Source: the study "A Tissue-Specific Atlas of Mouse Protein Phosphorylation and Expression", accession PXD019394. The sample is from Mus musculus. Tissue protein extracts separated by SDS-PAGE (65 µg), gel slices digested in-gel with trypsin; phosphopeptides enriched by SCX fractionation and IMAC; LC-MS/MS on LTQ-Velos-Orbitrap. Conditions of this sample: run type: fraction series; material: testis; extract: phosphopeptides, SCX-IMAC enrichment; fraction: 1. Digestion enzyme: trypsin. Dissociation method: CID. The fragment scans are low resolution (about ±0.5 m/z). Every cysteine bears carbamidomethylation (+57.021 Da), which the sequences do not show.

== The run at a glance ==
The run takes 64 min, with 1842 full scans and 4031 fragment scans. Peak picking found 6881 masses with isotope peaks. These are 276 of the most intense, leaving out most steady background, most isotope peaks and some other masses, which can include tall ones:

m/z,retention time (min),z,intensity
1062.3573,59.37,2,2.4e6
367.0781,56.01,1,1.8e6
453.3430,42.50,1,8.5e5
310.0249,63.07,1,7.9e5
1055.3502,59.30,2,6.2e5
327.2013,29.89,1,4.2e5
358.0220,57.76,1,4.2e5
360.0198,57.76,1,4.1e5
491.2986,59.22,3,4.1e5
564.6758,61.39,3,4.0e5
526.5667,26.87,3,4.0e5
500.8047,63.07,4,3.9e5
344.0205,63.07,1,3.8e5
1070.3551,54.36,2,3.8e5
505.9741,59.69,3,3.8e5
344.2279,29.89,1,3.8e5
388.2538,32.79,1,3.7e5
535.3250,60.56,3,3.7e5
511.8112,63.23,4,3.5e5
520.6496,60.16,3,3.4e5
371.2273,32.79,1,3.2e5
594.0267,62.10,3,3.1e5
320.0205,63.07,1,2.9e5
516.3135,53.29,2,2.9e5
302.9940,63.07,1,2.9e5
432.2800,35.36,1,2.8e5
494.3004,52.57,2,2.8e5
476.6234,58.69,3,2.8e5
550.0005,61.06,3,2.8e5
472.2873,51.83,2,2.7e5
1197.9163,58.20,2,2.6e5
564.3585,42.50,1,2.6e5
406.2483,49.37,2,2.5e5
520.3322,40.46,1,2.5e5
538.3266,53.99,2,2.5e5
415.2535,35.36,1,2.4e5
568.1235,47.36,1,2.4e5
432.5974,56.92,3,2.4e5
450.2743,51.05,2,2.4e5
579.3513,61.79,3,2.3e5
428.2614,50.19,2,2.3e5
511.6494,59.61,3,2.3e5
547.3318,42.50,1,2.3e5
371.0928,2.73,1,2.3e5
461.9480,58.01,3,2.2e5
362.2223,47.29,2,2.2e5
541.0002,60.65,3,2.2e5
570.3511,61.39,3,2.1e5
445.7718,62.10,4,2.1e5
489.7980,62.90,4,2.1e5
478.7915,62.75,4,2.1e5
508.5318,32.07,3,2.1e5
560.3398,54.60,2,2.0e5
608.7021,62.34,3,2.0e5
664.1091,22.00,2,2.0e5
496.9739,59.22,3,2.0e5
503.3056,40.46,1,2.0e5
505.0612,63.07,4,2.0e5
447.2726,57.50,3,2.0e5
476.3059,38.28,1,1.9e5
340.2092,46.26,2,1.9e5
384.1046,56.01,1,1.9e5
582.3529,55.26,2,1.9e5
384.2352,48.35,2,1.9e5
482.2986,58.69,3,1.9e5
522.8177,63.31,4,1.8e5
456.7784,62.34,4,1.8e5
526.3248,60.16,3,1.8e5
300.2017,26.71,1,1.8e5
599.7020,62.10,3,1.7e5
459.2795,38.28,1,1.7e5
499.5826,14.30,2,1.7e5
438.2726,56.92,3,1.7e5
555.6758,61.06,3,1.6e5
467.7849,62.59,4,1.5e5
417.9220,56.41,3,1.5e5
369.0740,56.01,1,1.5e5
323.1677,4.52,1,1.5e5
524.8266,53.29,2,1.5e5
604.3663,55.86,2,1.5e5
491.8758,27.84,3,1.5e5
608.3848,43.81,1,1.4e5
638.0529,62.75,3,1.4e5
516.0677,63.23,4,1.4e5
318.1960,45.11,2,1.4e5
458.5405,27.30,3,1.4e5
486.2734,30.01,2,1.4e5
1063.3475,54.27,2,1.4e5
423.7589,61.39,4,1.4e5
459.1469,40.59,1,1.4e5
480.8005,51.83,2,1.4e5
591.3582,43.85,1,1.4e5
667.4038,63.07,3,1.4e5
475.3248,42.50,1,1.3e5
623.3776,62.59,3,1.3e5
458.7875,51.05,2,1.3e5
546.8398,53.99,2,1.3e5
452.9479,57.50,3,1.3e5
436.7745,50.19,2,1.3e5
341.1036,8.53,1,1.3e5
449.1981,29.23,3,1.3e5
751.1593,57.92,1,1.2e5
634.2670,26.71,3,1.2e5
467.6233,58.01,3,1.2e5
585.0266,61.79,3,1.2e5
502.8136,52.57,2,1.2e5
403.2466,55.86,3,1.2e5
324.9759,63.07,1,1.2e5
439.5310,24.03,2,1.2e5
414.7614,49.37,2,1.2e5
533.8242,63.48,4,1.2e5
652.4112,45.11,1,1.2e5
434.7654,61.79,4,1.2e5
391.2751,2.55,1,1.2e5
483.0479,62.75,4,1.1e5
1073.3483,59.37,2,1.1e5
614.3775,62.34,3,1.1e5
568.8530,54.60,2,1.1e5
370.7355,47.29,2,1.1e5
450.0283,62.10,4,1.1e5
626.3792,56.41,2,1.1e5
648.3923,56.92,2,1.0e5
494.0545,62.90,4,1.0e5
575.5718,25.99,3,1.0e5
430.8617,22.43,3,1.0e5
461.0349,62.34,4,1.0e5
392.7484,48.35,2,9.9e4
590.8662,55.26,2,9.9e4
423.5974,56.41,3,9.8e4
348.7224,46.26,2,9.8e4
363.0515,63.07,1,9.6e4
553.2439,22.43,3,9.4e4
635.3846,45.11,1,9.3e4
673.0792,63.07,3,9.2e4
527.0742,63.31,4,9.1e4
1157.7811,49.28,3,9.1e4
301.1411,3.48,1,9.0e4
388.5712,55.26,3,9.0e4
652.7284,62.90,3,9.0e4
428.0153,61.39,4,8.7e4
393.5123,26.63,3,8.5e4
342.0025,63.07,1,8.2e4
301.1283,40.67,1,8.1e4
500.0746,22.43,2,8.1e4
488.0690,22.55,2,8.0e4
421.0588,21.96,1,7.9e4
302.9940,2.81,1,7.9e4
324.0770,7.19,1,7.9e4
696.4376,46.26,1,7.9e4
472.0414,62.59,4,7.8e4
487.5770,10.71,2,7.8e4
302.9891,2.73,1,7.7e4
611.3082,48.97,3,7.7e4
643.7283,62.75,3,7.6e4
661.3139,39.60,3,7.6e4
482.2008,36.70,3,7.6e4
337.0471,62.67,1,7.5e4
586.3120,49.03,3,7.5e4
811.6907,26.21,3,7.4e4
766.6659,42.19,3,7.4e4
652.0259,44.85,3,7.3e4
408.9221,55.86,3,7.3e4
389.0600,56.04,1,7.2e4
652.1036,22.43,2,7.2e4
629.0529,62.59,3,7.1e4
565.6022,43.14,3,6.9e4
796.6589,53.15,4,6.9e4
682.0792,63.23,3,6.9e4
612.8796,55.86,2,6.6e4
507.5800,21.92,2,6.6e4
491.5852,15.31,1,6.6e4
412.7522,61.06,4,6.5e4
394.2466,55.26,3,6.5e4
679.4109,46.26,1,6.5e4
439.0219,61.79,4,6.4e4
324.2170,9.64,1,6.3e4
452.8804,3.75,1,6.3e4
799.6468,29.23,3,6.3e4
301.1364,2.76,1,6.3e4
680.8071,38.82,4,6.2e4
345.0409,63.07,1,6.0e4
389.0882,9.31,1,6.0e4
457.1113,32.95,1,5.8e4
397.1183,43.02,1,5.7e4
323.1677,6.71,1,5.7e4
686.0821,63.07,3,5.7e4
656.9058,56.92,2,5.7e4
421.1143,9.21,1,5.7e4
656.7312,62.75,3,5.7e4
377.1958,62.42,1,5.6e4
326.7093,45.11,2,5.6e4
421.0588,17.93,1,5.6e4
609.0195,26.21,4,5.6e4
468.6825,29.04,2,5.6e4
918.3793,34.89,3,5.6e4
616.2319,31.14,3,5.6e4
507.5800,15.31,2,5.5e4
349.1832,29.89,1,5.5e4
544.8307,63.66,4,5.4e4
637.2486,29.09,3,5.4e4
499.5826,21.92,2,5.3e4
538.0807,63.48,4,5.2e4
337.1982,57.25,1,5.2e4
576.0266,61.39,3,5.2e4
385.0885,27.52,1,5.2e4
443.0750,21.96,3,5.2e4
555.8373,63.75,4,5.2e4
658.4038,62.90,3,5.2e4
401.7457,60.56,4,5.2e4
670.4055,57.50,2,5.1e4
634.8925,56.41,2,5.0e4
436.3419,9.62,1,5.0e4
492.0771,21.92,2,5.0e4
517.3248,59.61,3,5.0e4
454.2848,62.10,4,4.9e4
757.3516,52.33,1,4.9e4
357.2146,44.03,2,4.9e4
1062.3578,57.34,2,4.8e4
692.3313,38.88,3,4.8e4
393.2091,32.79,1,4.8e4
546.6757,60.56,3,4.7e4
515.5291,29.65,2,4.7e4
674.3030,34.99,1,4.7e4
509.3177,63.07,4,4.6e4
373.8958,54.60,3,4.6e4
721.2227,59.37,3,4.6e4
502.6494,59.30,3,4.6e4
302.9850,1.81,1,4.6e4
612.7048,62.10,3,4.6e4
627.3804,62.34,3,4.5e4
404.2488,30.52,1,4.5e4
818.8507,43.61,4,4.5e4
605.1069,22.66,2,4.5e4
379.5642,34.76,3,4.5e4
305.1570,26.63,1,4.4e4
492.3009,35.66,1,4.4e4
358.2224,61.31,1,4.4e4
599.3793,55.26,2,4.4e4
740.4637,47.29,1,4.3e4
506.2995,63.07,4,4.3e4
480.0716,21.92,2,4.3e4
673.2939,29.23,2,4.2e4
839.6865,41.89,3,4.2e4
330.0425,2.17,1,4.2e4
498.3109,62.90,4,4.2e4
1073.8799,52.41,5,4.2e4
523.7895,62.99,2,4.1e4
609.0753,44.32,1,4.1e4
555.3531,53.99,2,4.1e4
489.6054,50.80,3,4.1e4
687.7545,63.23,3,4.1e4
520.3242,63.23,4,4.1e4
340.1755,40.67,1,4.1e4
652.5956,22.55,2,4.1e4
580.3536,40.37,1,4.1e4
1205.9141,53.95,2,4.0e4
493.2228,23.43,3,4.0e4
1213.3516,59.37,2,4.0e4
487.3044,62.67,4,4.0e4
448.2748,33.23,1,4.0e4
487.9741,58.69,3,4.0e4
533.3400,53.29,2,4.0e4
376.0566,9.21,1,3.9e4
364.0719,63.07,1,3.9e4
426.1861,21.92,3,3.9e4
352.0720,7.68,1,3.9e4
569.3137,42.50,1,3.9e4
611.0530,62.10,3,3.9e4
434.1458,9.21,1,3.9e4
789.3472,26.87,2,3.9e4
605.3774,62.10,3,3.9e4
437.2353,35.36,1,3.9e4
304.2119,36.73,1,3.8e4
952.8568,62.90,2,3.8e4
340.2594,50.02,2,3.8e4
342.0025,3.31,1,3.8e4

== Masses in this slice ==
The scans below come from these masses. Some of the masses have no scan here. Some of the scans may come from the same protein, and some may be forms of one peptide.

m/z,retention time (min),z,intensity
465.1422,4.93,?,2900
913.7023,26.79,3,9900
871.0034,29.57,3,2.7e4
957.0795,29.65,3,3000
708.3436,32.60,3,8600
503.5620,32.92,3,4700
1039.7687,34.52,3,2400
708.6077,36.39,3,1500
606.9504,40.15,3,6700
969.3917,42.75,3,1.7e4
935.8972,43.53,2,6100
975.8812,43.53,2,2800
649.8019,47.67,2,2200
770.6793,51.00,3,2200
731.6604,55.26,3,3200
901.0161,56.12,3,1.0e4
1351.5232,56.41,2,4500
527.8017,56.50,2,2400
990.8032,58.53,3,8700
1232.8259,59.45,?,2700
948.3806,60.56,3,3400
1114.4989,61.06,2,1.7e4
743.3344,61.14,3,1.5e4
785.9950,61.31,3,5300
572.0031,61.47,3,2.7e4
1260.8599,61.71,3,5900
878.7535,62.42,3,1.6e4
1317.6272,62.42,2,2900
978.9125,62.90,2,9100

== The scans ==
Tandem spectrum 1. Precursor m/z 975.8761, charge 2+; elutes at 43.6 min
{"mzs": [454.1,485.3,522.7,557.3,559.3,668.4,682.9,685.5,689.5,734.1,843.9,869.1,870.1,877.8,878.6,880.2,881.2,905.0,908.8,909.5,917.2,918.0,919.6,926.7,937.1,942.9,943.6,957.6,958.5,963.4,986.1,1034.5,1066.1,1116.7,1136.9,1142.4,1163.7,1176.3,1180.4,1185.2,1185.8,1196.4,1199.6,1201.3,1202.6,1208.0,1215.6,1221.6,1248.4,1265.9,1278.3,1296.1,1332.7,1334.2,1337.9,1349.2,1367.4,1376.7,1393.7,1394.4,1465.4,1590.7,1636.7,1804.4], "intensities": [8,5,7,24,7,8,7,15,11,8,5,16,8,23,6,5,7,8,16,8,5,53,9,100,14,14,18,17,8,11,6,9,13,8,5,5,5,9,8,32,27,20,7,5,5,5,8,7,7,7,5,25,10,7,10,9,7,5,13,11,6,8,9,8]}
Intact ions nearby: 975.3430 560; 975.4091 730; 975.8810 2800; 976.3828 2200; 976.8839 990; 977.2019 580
Interpreted peaks:
557.3	y5
668.4	y6-NH3
682.9	y13-H3PO4++
685.5	y6
881.2	b8-H2O
926.7	prec-H3PO4++
1034.5	y9-H2O
1066.1	b9
1196.4	y11
1248.4	b11-H2O
1394.4	b12
1636.7	y15
1804.4	b16
Top hit: FS(ph)SSS(ph)VSGS(ph)SLQPALEK
Est. probability: 0.10
Could also be: FS(ph)S(ph)SS(ph)VSGSSLQPALEK (0.10); FS(ph)SSS(ph)VSGSS(ph)LQPALEK (0.05); FS(ph)SSS(ph)VS(ph)GSSLQPALEK (0.05); none of these (0.70)
The doubt is over which residue is modified.

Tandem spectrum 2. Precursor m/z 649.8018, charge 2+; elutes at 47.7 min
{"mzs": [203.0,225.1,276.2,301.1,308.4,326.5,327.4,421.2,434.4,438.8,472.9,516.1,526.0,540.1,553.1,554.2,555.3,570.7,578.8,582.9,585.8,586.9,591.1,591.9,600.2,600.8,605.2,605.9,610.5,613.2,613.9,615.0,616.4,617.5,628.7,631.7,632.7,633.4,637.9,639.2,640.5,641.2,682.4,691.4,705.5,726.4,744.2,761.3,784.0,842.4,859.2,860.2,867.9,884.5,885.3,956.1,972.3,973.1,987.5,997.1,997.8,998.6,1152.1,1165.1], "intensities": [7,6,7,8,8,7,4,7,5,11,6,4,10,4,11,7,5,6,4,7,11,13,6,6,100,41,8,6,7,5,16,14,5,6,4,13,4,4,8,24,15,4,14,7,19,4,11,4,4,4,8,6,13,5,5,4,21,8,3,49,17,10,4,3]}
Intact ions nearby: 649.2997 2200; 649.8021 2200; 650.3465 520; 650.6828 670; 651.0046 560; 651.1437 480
Interpreted peaks:
203.0	y2-H3PO4
301.1	y2
600.2	prec-H3PO4++
640.5	prec-H2O++
682.4	b6
744.2	y6
761.3	y7-H3PO4
859.2	y7
860.2	y7 13C
884.5	b8
972.3	y8
Top hit: IIVLDQSDLS(ph)D isolated at M+1
Est. probability: 0.99
Could also be: none found

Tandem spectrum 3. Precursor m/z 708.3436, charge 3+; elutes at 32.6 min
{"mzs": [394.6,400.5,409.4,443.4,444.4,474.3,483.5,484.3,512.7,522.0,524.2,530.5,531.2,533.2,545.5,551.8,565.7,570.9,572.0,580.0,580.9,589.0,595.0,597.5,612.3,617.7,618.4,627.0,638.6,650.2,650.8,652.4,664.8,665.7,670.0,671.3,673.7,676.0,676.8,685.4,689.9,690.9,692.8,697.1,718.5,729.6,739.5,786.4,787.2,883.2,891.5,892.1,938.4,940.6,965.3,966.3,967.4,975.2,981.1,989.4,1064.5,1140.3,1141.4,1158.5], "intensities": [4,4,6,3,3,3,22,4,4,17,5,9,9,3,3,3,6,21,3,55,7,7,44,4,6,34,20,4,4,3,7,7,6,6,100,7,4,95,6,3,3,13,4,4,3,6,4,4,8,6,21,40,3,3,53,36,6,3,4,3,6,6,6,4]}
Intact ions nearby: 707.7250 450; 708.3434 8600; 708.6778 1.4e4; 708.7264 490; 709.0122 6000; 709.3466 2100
Interpreted peaks:
483.5	y8++
530.5	b9++
531.2	b10-H3PO4++
570.9	b10-H2O++
580.0	b10++
595.0	y15+++
676.0	prec-H3PO4+++
692.8	b12++
729.6	y12++
739.5	y6
891.5	y15++
965.3	y8
966.3	y8 13C
975.2	y16++
1064.5	y9
1158.5	b10
Top hit: SSS(ph)PLNHQKVPETQVYTK
Est. probability: 0.65
Could also be: S(ph)SSPLNHQKVPETQVYTK (0.20); SS(ph)SPLNHQKVPETQVYTK (0.10)
The doubt is over which residue is modified.

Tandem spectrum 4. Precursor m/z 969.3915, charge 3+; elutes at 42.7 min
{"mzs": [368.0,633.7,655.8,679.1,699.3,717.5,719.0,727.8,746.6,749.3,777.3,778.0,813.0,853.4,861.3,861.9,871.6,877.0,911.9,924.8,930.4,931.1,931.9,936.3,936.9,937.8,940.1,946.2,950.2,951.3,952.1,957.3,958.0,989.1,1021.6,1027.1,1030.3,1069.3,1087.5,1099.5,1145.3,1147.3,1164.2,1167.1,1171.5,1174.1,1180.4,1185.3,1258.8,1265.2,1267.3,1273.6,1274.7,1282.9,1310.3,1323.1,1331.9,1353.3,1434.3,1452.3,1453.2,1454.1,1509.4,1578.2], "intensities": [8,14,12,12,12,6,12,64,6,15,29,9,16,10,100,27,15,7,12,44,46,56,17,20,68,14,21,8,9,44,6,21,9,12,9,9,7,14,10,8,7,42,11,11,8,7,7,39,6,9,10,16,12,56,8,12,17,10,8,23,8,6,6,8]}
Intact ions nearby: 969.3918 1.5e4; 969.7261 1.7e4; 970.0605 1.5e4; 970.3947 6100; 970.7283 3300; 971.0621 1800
Interpreted peaks:
655.8	y10++
699.3	y11++
727.8	y12++
746.6	b16-H2O++
749.3	y6
777.3	y13++
813.0	y14++
861.3	y15++
911.9	y16++
930.4	y7
936.9	prec-H3PO4+++
940.1	b20-H3PO4++ or y17++
989.1	b20++
1030.3	b21-H3PO4++
1087.5	b12-H3PO4
1147.3	y9
1171.5	y21-H2O++
1180.4	y21++
1185.3	b12
1267.3	y23++
1282.9	b25-H3PO4++
1310.3	y10
1323.1	b25-H2O++
1331.9	b25++ or b26-H3PO4++
1353.3	b14
1509.4	b16
Top hit: TASISSS(ph)PSEGTPAVGSYGCT(ph)PQS(ph)LPK
Est. probability: 0.60
Could also be: TASISSSPS(ph)EGTPAVGSYGCT(ph)PQS(ph)LPK (0.10); TASISS(ph)SPSEGTPAVGSYGCT(ph)PQS(ph)LPK (0.10); TASIS(ph)SSPSEGTPAVGSYGCT(ph)PQS(ph)LPK (0.05); none of these (0.15)
The doubt is over which residue is modified.

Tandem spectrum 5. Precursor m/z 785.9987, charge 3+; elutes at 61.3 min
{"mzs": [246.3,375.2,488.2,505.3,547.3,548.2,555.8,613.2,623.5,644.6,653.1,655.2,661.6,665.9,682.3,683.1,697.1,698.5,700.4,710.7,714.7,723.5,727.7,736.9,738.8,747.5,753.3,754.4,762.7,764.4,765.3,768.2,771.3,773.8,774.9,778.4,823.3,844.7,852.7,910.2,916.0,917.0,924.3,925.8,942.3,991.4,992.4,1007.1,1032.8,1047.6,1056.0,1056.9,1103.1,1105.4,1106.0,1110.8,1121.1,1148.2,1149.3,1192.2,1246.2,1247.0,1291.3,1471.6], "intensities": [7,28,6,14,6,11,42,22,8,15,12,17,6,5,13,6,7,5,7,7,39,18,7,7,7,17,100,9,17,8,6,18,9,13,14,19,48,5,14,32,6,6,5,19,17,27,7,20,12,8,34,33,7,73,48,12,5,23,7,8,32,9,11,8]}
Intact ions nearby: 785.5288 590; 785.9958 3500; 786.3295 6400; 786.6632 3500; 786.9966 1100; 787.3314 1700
Interpreted peaks:
375.2	y3
488.2	y4-H2O
505.3	y8++
555.8	y9++
613.2	b6-H3PO4
623.5	b11++
653.1	y5
682.3	y12++
714.7	b13-H2O++
723.5	b13++
738.8	b14-H3PO4++
753.3	prec-H3PO4+++
823.3	y14++
852.7	b15++
910.2	y7
925.8	b16++
942.3	b17-H3PO4++
991.4	b17++ or y8-H2O
1007.1	b18-H3PO4++
1056.0	b18++
1105.4	b19++
1148.2	b11-H3PO4
1149.3	b11-H3PO4 13C
1246.2	b11
Top hit: S(ph)LDSDLS(ph)DGPVTVQEFMEVK
Est. probability: 0.45
Could also be: SLDS(ph)DLS(ph)DGPVTVQEFMEVK (0.40); none of these (0.15)
The doubt is over which residue is modified.

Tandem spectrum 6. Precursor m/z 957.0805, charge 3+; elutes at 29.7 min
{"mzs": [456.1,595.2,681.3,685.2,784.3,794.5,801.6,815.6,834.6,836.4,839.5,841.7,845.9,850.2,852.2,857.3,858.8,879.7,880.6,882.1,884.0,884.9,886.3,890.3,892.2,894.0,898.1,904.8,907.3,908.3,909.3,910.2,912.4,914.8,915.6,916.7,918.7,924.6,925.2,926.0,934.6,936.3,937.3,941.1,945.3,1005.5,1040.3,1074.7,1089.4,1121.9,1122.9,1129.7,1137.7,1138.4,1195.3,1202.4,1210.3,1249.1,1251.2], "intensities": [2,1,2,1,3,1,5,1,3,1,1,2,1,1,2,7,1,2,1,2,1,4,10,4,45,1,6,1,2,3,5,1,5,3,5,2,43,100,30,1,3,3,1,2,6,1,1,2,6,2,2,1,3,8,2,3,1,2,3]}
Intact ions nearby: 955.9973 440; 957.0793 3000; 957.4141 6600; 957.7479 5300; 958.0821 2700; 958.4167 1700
Interpreted peaks:
912.4	y7
915.6	b16++
924.6	prec-H3PO4+++
Top hit: MAS(ph)PKPVEVHEETAQDQERPSS(ph)RT
Est. probability: 0.35
Could also be: MAS(ph)PKPVEVHEETAQDQERPS(ph)SRT (0.30); MAS(ph)PKPVEVHEETAQDQERPSSRT(ph) (0.15); none of these (0.20)
The doubt is over which residue is modified.

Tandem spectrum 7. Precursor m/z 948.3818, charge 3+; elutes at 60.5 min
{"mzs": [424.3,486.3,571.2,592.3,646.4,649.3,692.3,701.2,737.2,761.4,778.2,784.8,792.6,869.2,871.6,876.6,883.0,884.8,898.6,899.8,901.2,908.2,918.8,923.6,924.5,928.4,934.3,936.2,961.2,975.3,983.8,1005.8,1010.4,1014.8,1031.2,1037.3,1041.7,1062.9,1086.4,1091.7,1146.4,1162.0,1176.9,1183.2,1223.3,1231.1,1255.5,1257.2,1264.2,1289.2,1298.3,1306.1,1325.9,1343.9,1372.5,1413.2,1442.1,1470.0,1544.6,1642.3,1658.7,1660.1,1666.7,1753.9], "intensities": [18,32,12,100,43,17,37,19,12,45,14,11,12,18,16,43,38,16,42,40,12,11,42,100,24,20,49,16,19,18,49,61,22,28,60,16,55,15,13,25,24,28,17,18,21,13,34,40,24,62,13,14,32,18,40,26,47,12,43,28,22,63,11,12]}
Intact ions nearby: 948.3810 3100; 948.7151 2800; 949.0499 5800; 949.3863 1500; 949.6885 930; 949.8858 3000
Interpreted peaks:
486.3	y9++ or b4-NH3
592.3	y11++
646.4	y6
692.3	y13-H3PO4++
701.2	b6-H2O
761.4	y7
784.8	y14++
961.2	b8
1041.7	b17++
1062.9	y18++
1086.4	y10
1162.0	y20-H2O++
1298.3	b22++
Top hit: (pyro)-QFDEESLES(ph)FSS(ph)MPDPIDPTTVTK
Est. probability: 0.55
Could also be: (pyro)-QFDEES(ph)LESFSS(ph)MPDPIDPTTVTK (0.15); (pyro)-QFDEESLESFS(ph)S(ph)MPDPIDPTTVTK (0.10); (pyro)-QFDEESLES(ph)FS(ph)SMPDPIDPTTVTK (0.05); none of these (0.15)
The doubt is over which residue is modified.

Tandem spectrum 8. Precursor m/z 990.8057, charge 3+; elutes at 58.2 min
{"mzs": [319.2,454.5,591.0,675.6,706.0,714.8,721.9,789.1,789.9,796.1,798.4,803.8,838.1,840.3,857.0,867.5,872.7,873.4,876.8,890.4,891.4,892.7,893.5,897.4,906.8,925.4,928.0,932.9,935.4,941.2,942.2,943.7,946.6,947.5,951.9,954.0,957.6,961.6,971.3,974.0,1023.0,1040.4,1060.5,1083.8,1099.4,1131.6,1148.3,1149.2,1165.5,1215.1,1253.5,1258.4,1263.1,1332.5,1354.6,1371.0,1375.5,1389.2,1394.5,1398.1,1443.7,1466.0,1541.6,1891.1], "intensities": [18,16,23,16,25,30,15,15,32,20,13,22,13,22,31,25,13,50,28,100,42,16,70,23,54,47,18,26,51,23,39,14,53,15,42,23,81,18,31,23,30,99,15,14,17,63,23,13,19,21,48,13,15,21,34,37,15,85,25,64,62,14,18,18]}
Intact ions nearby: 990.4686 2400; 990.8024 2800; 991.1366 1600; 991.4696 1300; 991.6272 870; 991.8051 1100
Interpreted peaks:
319.2	y3
706.0	y14-H2O++
714.8	y14++
798.4	y15++
867.5	b15-H2O++
876.8	b15++
890.4	y8
891.4	y8 13C
906.8	b17-H3PO4++ or y18-H3PO4++
942.2	b18-H3PO4++
946.6	b17-H2O++
957.6	prec-H3PO4+++
961.6	b9-H3PO4
1040.4	b19++
1060.5	y10
1099.4	b21-H3PO4++
1131.6	y11
1148.3	b21++
1354.6	b25++
1389.2	b26-H2O++
1398.1	b26++
1443.7	b13-H3PO4
1541.6	b13
Top hit: LPT(ph)PQLSLEDSIS(ph)PLSAAVSQDIQGSR isolated at M+1
Est. probability: 0.30
Could also be: LPTPQLS(ph)LEDSIS(ph)PLSAAVSQDIQGSR isolated at M+1 (0.25); LPT(ph)PQLSLEDS(ph)ISPLSAAVSQDIQGSR isolated at M+1 (0.10); LPTPQLS(ph)LEDS(ph)ISPLSAAVSQDIQGSR isolated at M+1 (0.10); none of these (0.25)
The doubt is over which residue is modified.

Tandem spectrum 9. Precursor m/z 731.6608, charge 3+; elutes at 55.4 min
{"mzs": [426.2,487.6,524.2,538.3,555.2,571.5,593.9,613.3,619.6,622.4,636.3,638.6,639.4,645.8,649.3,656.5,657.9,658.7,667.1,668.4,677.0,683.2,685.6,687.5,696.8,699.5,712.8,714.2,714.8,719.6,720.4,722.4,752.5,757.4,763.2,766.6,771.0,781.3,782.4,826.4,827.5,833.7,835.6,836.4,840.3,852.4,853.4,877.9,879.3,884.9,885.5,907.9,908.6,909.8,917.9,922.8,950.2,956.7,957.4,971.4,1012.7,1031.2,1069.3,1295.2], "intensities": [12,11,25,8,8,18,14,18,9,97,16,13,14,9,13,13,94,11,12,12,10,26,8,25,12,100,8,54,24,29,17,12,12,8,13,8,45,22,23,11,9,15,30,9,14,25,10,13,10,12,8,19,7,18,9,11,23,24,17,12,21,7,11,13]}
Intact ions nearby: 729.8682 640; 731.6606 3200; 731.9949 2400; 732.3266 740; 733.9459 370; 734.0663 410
Interpreted peaks:
426.2	b5-H3PO4
524.2	b5
555.2	b6-H3PO4
571.5	y5
593.9	y11++
622.4	y12++
639.4	b14-H2O++
657.9	y13++
668.4	b7-H3PO4
699.5	prec-H3PO4+++
714.2	y14++
763.2	b16-H3PO4++
771.0	y15++
835.6	y16++
852.4	b9-H3PO4
853.4	b9-H3PO4 13C
879.3	b8
884.9	y17++
909.8	b18++
Top hit: SGS(ph)IVELLAGGGSSCS(ph)PVLSR
Est. probability: 0.45
Could also be: SGS(ph)IVELLAGGGSS(ph)CSPVLSR (0.15); S(ph)GSIVELLAGGGSSCS(ph)PVLSR (0.15); SGS(ph)IVELLAGGGS(ph)SCSPVLSR (0.10); none of these (0.15)
The doubt is over which residue is modified.

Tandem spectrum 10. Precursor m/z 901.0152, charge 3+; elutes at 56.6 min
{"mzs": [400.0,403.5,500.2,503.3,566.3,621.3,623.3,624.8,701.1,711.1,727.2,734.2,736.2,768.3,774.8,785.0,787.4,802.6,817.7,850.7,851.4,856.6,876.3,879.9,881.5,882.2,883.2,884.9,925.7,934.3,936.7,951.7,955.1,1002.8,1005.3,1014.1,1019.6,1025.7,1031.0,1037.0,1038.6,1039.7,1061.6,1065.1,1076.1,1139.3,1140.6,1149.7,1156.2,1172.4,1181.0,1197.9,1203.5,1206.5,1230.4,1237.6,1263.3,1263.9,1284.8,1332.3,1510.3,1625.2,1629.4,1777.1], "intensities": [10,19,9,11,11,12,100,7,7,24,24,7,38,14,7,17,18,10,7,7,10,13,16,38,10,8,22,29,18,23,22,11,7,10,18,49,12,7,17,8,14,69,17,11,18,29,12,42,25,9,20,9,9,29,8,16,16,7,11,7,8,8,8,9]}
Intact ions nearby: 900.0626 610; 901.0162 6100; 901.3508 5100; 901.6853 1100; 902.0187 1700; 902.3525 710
Interpreted peaks:
403.5	y3
566.3	y4
623.3	y5
624.8	b13++
727.2	y12++
736.2	y6
851.4	y7
925.7	b18++
934.3	b19-H3PO4++
951.7	y15++
1019.6	b21-H3PO4++ or y8-H2O
1031.0	b20-H2O++
1039.7	b20++ or y18-H3PO4++
1149.7	b22++
1181.0	y21++
1206.5	b23++
1230.4	y22++ or b13-H2O
1263.9	b24++
Top hit: GLAVAGGGESS(ph)DS(ph)EDDGWDIGYLDR
Est. probability: 0.40
Could also be: GLAVAGGGES(ph)S(ph)DSEDDGWDIGYLDR (0.30); GLAVAGGGES(ph)SDS(ph)EDDGWDIGYLDR (0.15)
The doubt is over which residue is modified.

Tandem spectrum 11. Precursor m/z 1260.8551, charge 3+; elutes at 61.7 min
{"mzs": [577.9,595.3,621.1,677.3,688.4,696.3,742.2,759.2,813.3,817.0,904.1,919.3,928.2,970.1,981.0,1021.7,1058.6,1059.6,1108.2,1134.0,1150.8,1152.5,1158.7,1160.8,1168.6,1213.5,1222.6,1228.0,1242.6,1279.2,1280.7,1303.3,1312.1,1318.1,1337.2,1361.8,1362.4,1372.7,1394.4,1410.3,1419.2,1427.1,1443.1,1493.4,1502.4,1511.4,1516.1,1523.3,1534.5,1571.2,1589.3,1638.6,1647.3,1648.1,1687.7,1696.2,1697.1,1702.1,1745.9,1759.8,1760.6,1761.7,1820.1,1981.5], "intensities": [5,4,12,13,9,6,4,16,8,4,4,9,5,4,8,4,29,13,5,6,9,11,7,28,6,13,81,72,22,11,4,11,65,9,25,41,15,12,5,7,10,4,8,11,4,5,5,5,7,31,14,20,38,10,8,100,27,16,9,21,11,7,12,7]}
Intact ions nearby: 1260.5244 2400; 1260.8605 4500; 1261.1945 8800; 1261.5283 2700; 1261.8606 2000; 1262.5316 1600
Interpreted peaks:
688.4	y6
696.3	b7-NH3
742.2	y7-NH3
759.2	y7
813.3	y8-NH3
919.3	b17-H3PO4++
981.0	y18++
1058.6	y10
1059.6	y10 13C
1160.8	y21++
1213.5	b22-H3PO4++
1228.0	prec-H3PO4+++
1279.2	b12
1312.1	b23++
1361.8	b24++
1362.4	b13-H3PO4
1419.2	b25++
1534.5	y27++
1589.3	b14
1647.3	b30++ or y30-H3PO4++
1696.2	y30++
1745.9	y31++
Top hit: STTVPNIDGS(ph)LNT(ph)EDDDDDEDDVVDLAANSLLNK isolated at M+1
Est. probability: 0.20
Could also be: STTVPNIDGS(ph)LN(deam)T(ph)EDDDDDEDDVVDLAANSLLNK (0.15); S(ph)TTVPNIDGS(ph)LNTEDDDDDEDDVVDLAANSLLNK isolated at M+1 (0.15); STTVPN(deam)IDGS(ph)LNT(ph)EDDDDDEDDVVDLAANSLLNK (0.10); none of these (0.40)

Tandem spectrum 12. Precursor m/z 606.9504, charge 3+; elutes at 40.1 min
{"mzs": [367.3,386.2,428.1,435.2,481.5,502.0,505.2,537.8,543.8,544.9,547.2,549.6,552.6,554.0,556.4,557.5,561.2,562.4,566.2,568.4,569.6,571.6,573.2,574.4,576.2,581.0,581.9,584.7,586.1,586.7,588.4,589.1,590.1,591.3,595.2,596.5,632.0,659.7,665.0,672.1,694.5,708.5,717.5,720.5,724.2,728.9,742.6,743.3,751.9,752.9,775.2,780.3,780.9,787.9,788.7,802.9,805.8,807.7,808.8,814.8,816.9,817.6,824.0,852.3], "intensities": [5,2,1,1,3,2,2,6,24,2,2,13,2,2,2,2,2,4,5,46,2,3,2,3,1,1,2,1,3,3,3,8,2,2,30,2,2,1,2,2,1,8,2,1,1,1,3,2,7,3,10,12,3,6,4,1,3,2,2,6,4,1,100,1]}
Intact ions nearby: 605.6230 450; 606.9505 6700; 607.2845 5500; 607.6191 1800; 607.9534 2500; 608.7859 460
Interpreted peaks: -
Top hit: no peptide assigned

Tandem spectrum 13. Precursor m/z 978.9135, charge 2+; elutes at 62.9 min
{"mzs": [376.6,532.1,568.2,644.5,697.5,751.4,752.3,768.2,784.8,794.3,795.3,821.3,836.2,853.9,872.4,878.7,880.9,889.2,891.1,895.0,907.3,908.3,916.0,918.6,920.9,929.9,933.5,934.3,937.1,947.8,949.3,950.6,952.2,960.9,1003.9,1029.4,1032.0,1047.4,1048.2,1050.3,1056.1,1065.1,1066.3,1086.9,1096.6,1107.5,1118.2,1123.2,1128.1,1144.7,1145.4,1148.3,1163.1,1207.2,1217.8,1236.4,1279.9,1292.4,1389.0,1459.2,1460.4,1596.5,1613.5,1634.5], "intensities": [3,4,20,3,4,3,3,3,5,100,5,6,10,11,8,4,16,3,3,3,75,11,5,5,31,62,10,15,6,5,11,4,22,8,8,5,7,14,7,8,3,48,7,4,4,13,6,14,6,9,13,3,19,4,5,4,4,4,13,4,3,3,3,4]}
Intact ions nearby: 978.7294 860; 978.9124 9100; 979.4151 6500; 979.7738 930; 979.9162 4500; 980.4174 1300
Interpreted peaks:
568.2	y5
752.3	b6-H3PO4
794.3	y7
878.7	y14++
907.3	y8
908.3	y8 13C
929.9	prec-H3PO4++
937.1	b7
952.2	b8-H3PO4
1050.3	b8
1107.5	y10
1145.4	b9-H2O
1596.5	b14-H3PO4
Top hit: LSS(ph)S(ph)WESLLPEPAHPF
Est. probability: 0.60
Could also be: LS(ph)SS(ph)WESLLPEPAHPF (0.35); LS(ph)S(ph)SWESLLPEPAHPF (0.05)
The doubt is over which residue is modified.

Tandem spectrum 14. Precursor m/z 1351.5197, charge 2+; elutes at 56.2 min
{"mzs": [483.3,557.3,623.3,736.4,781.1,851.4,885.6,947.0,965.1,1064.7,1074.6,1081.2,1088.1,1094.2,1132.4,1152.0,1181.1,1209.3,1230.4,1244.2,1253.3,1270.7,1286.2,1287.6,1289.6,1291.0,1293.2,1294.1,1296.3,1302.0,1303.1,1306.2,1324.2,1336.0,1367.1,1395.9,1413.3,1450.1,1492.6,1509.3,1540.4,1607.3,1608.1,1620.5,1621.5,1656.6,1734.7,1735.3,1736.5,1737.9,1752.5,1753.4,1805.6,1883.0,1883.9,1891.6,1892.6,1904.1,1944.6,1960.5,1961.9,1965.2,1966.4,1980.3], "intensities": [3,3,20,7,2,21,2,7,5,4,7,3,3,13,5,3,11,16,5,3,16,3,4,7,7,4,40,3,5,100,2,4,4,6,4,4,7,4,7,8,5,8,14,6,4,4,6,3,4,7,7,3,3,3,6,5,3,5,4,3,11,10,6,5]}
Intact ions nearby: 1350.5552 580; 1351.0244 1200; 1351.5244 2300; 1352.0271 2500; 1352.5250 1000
Interpreted peaks:
623.3	y5
736.4	y6
781.1	b10-H3PO4
851.4	y7
1081.2	b12
1094.2	y9
1181.1	y21++
1209.3	y10
1302.0	prec-H3PO4++
1492.6	b15
1509.3	b16-H3PO4
1607.3	b16
1620.5	y13
1621.5	y13 13C
1752.5	b18-H3PO4
1753.4	b18-H3PO4 13C
1805.6	y15-NH3
1891.6	y16-H3PO4
1892.6	y16-H3PO4 13C
1965.2	b19
Top hit: GLAVAGGGES(ph)SDS(ph)EDDGWDIGYLDR isolated at M+1
Est. probability: 0.55
Could also be: GLAVAGGGESS(ph)DS(ph)EDDGWDIGYLDR isolated at M+1 (0.30); GLAVAGGGES(ph)S(ph)DSEDDGWDIGYLDR isolated at M+1 (0.10)
The doubt is over which residue is modified.

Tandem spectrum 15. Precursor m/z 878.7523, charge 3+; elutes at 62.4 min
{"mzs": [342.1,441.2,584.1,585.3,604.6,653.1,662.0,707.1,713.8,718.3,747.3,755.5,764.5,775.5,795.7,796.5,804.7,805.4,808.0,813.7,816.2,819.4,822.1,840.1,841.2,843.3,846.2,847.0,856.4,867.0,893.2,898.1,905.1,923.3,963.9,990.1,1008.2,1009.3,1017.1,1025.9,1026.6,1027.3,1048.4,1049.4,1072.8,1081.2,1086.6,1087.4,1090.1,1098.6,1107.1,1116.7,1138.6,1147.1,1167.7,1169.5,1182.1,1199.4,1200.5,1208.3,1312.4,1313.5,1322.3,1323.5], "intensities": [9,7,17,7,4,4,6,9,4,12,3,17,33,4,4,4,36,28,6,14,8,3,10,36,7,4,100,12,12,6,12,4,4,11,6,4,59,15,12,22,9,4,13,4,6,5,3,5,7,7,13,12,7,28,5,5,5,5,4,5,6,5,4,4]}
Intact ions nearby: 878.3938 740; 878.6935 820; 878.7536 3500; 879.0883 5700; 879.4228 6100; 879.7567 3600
Interpreted peaks:
342.1	y2
584.1	b6
604.6	y10++
707.1	y5
713.8	b13++
718.3	y12++
755.5	b14-H2O++
764.5	b14++
804.7	b15-H2O++
813.7	b15++
822.1	y6
846.2	prec-H3PO4+++
856.4	y14++
893.2	y7
923.3	b9
990.1	y8-H2O
1008.2	y8
1025.9	y17++
1048.4	b20-H3PO4++ or b19++
1090.1	y18++
1107.1	y9
1147.1	b21++
1199.4	b11
1200.5	b11 13C
1208.3	y10
1322.3	y11
Top hit: LGLTAQPELYLLNTVDADS(ph)VVS(ph)R
Est. probability: 0.99
Could also be: none found

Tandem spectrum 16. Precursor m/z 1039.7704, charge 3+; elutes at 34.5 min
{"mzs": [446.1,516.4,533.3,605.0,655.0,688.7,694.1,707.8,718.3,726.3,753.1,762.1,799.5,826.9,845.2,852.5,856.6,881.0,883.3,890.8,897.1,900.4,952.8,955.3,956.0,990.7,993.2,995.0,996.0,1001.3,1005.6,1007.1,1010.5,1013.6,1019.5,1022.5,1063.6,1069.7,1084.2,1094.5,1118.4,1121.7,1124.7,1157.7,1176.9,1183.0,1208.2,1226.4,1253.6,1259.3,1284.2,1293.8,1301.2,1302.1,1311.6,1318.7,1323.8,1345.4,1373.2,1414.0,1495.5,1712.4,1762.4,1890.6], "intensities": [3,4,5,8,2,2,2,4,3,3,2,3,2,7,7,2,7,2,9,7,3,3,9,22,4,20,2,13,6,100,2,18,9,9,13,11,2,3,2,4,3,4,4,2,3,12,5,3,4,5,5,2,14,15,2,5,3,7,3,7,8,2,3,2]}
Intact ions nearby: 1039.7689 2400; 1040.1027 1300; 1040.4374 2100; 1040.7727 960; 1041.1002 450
Interpreted peaks:
533.3	y4
605.0	y10++
762.1	y13++
852.5	b8
883.3	b9-H3PO4
890.8	y15++
955.3	b17++ or y16++
993.2	y8
1007.1	prec-H3PO4+++
1010.5	y17-H2O++
1019.5	y17++
1118.4	b20-H2O++
1124.7	y19-H2O++
1183.0	y20++
1318.7	y23-H3PO4++
Top hit: (pyro)-QSNAS(ph)SDVEVEEKETNVSKEDTDQEEK
Est. probability: 0.50
Could also be: (pyro)-QS(ph)NASSDVEVEEKETNVSKEDTDQEEK (0.25); (pyro)-QSNASS(ph)DVEVEEKETNVSKEDTDQEEK (0.20)
The doubt is over which residue is modified.

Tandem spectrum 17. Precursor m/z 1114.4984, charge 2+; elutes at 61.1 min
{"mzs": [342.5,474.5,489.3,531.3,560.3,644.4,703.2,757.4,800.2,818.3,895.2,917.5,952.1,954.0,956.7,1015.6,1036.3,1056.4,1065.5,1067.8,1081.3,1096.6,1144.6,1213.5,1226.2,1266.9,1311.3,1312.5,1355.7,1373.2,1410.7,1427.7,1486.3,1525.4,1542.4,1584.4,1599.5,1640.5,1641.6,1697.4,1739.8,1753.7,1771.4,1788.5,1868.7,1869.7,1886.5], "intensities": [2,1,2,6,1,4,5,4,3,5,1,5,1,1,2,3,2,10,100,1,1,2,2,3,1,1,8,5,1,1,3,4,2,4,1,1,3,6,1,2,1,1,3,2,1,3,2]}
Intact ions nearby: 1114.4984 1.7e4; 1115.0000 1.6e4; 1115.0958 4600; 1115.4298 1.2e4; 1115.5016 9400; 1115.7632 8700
Interpreted peaks:
531.3	y5
644.4	y6
703.2	b6
757.4	y7
800.2	b7-H2O
818.3	b7
917.5	b8
1015.6	y9
1056.4	a9
1065.5	prec-H3PO4++
1144.6	y10
1311.3	y11
1410.7	y12
1427.7	y13-H3PO4
1599.5	b14-H3PO4
1640.5	y14
1869.7	b16
Top hit: PEDFVDDVS(ph)EEELLGDVLK
Est. probability: 0.99
Could also be: none found

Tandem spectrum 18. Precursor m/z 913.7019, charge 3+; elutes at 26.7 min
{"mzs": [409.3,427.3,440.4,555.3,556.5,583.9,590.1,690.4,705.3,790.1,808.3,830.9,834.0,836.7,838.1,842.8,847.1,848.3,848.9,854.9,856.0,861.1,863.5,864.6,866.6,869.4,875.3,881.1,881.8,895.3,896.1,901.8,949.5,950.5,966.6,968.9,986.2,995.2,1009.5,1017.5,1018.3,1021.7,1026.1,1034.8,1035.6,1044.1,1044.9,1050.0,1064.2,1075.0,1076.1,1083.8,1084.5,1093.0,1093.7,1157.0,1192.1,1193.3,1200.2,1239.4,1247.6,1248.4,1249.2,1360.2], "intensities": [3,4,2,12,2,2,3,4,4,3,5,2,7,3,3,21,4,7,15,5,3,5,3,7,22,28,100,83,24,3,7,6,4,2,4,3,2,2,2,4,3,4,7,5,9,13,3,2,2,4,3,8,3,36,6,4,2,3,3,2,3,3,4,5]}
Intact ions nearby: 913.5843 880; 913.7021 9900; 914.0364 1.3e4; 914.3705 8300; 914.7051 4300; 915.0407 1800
Interpreted peaks:
427.3	b4
555.3	b5
583.9	b12-H3PO4++
590.1	y5
690.4	b13++
705.3	y6
808.3	b8
866.6	y15-H3PO4++
881.1	prec-H3PO4+++
968.9	b18-H3PO4++
995.2	y18-H3PO4++
1035.6	y18-H2O++ or y18-NH3++
1044.1	y18++ or y19-H3PO4++
1064.2	y9
1093.0	y19++
1157.0	y20++
1193.3	y10
1360.2	y11
Top hit: KNLAKPGVTS(ph)TSDS(ph)EDEDDQEGEK
Est. probability: 0.35
Could also be: KNLAKPGVTSTS(ph)DS(ph)EDEDDQEGEK (0.25); KNLAKPGVTST(ph)SDS(ph)EDEDDQEGEK (0.15); KNLAKPGVT(ph)STSDS(ph)EDEDDQEGEK (0.10); none of these (0.15)
The doubt is over which residue is modified.

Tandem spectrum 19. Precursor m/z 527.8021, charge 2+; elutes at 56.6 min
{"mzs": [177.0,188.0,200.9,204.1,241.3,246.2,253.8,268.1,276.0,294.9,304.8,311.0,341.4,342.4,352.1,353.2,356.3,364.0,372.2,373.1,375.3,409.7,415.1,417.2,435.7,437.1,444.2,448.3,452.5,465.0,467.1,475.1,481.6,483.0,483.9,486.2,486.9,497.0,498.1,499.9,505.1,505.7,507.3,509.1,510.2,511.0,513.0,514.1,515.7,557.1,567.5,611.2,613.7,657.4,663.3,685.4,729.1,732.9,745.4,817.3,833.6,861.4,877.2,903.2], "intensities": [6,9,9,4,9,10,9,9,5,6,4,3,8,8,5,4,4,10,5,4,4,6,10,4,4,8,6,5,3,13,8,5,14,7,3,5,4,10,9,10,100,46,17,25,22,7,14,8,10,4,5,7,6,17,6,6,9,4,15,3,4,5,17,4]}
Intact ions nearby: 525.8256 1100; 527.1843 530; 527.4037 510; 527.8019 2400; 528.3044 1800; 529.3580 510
Interpreted peaks: -
Top hit: no reliable match

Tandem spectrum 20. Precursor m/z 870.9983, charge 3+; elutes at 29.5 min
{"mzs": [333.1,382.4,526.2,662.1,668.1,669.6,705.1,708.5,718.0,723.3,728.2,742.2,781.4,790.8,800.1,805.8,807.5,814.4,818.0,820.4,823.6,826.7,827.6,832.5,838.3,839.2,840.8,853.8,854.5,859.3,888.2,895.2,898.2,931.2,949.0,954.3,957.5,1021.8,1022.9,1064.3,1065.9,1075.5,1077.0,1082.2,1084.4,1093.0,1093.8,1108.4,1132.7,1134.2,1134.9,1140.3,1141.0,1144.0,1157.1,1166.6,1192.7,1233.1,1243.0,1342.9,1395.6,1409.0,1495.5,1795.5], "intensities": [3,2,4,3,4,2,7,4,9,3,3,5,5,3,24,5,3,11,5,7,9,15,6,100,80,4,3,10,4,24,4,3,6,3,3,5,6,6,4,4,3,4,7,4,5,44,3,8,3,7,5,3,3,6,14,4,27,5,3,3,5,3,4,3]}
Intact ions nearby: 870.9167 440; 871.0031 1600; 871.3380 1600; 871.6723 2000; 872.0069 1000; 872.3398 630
Interpreted peaks:
333.1	y3
705.1	y6
781.4	b8
820.4	y7
832.5	y14++
838.3	prec-H3PO4+++
1064.3	y9
1075.5	b19++
1093.0	y19++
1108.4	y20-H3PO4++
1157.1	y20++
1192.7	y21++
1233.1	b22++
1395.6	y12
Top hit: NLAKPGVTS(ph)TS(ph)DSEDEDDQEGEK
Est. probability: 0.20
Could also be: NLAKPGVTS(ph)TSDS(ph)EDEDDQEGEK (0.15); NLAKPGVTSTS(ph)DS(ph)EDEDDQEGEK (0.10); NLAKPGVTS(ph)T(ph)SDSEDEDDQEGEK (0.10); none of these (0.45)
The doubt is over which residue is modified.

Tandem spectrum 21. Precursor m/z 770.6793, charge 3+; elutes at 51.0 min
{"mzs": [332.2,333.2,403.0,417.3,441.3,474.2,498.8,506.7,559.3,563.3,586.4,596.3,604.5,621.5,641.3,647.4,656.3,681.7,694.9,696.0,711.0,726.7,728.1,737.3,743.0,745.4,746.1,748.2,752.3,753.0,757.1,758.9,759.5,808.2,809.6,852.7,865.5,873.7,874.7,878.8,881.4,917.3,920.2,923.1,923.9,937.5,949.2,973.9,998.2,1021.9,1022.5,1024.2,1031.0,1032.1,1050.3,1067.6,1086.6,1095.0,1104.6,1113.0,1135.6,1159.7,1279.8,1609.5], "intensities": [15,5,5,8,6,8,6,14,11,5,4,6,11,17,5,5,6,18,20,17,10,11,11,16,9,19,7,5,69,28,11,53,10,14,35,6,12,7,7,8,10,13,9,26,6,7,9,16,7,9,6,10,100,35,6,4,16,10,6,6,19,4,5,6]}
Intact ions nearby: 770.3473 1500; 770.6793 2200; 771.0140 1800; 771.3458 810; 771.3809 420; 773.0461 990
Interpreted peaks: -
Top hit: none found

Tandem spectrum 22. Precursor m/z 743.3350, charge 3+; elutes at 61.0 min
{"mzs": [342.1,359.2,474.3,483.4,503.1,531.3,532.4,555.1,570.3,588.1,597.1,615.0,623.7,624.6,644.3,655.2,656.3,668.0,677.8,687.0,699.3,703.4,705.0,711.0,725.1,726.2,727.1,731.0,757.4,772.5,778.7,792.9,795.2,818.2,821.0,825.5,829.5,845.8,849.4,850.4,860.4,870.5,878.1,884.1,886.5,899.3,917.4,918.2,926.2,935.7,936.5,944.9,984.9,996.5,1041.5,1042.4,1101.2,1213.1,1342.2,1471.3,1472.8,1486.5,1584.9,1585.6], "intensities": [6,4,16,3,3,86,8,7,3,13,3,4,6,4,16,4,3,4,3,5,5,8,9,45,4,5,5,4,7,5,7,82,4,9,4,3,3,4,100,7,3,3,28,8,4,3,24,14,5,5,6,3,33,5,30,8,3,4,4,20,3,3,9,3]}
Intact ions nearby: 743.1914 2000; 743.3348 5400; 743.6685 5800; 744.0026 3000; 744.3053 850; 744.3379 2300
Same neutral mass as scan 17, in a different charge state and at about the same time. The peaks in common include that scan's b6, b7, b8, y5, y6 and y7.
Interpreted peaks:
342.1	b3
359.2	y3
474.3	y4
531.3	y5
532.4	y5 13C
570.3	b5-H2O
588.1	b5
644.3	y6
703.4	b6
711.0	prec-H3PO4+++
757.4	y7
792.9	b13++
818.2	b7
821.0	y14++
849.4	b14++
870.5	y15++
878.1	b15++
899.3	b8-H2O
917.4	b8
918.2	b8 13C
984.9	b17++
1041.5	b18++
1471.3	b12
1486.5	b13-H3PO4
Top hit: PEDFVDDVS(ph)EEELLGDVLK
Est. probability: 0.99
Could also be: none found

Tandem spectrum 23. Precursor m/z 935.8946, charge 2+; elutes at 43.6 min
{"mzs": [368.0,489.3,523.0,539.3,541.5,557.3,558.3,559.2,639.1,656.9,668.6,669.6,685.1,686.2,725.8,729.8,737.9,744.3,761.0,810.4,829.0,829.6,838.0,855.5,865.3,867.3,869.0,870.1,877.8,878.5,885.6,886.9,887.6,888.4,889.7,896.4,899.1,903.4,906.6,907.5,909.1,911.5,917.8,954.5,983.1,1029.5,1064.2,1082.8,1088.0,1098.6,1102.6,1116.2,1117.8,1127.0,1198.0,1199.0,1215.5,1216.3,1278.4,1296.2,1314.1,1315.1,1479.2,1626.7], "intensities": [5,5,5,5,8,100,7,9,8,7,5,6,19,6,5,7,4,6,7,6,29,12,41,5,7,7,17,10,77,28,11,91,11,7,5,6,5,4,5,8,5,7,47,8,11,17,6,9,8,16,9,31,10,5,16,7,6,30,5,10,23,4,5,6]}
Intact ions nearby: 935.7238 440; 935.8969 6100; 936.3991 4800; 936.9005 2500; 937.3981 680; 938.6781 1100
Interpreted peaks:
539.3	y5-H2O
557.3	y5
559.2	y11++
685.1	y6
686.2	y6 13C
729.8	y15-H3PO4++
744.3	b7-H3PO4
867.3	y8-H2O
885.6	y8
886.9	prec-H3PO4++
899.1	b8
954.5	y9-H2O
1029.5	y10
1098.6	y11-H2O
1116.2	y11
1215.5	y12
1216.3	b12-H3PO4
1296.2	b12-H2O
1314.1	b12
1315.1	b12 13C
1626.7	b16-H3PO4
Top hit: FS(ph)SSS(ph)VSGSSLQPALEK
Est. probability: 0.40
Could also be: FS(ph)SS(ph)SVSGSSLQPALEK (0.25); FS(ph)S(ph)SSVSGSSLQPALEK (0.10); FSS(ph)SS(ph)VSGSSLQPALEK (0.10); none of these (0.15)
The doubt is over which residue is modified.

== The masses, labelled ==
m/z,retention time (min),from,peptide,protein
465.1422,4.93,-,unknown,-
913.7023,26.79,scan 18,KNLAKPGVTS(ph)TSDS(ph)EDEDDQEGEK (site uncertain),Psip1
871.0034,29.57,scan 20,NLAKPGVTS(ph)TS(ph)DSEDEDDQEGEK (only a guess),"Psip1, if the peptide is right"
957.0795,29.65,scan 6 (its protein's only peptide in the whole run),MAS(ph)PKPVEVHEETAQDQERPSS(ph)RT (site uncertain),Syce1 (rests on one peptide)
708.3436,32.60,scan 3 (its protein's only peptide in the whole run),SSS(ph)PLNHQKVPETQVYTK (site uncertain),Rbm44 (rests on one peptide)
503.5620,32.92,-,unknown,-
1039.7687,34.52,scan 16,(pyro)-QSNAS(ph)SDVEVEEKETNVSKEDTDQEEK (site uncertain),Psip1
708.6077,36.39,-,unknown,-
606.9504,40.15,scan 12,unknown,-
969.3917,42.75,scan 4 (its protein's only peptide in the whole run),TASISSS(ph)PSEGTPAVGSYGCT(ph)PQS(ph)LPK (site uncertain),Larp1 (rests on one peptide)
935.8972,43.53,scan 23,FS(ph)SSS(ph)VSGSSLQPALEK (site uncertain),Kiaa1210
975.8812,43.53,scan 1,FS(ph)SSS(ph)VSGS(ph)SLQPALEK (only a guess),"Kiaa1210, if the peptide is right"
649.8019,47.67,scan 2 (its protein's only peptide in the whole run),IIVLDQSDLS(ph)D isolated at M+1,Tex14 (rests on one peptide)
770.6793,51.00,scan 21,unknown,-
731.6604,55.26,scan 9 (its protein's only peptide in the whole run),SGS(ph)IVELLAGGGSSCS(ph)PVLSR (site uncertain),Htt (rests on one peptide)
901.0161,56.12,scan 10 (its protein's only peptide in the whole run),GLAVAGGGESS(ph)DS(ph)EDDGWDIGYLDR (site uncertain),Asz1 (rests on one peptide)
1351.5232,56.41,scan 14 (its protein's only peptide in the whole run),GLAVAGGGES(ph)SDS(ph)EDDGWDIGYLDR isolated at M+1 (site uncertain),Asz1 (rests on one peptide)
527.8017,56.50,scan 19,unknown,-
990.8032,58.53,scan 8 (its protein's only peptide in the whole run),LPT(ph)PQLSLEDSIS(ph)PLSAAVSQDIQGSR isolated at M+1 (only a guess),"Tdrd6, if the peptide is right (rests on one peptide)"
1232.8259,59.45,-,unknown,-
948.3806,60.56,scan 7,(pyro)-QFDEESLES(ph)FSS(ph)MPDPIDPTTVTK (site uncertain),Pcm1
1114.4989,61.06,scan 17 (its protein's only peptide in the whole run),PEDFVDDVS(ph)EEELLGDVLK,Eif3b (rests on one peptide)
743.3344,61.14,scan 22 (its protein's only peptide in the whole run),PEDFVDDVS(ph)EEELLGDVLK,Eif3b (rests on one peptide)
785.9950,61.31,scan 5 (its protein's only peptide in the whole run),S(ph)LDSDLS(ph)DGPVTVQEFMEVK (site uncertain),Git2 (rests on one peptide)
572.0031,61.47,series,"probably an ethoxylated polymer, one of a series with steps of C2H4O",-
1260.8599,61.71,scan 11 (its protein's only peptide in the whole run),STTVPNIDGS(ph)LNT(ph)EDDDDDEDDVVDLAANSLLNK isolated at M+1 (only a guess),"Ddx25, if the peptide is right (rests on one peptide)"
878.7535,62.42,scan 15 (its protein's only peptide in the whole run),LGLTAQPELYLLNTVDADS(ph)VVS(ph)R,Slc11a2 (rests on one peptide)
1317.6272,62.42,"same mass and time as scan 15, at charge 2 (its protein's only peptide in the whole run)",LGLTAQPELYLLNTVDADS(ph)VVS(ph)R,Slc11a2 (rests on one peptide)
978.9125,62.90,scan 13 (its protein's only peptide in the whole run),LSS(ph)S(ph)WESLLPEPAHPF (site uncertain),Sptb (rests on one peptide)

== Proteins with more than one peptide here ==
- Scans 16 and 18: 2 peptides of PC4 and SFRS1-interacting protein (Psip1, Q99JF8). These scans cover residues 101-127 and 261-284 of its 528 residues. Scan 20 may belong here too.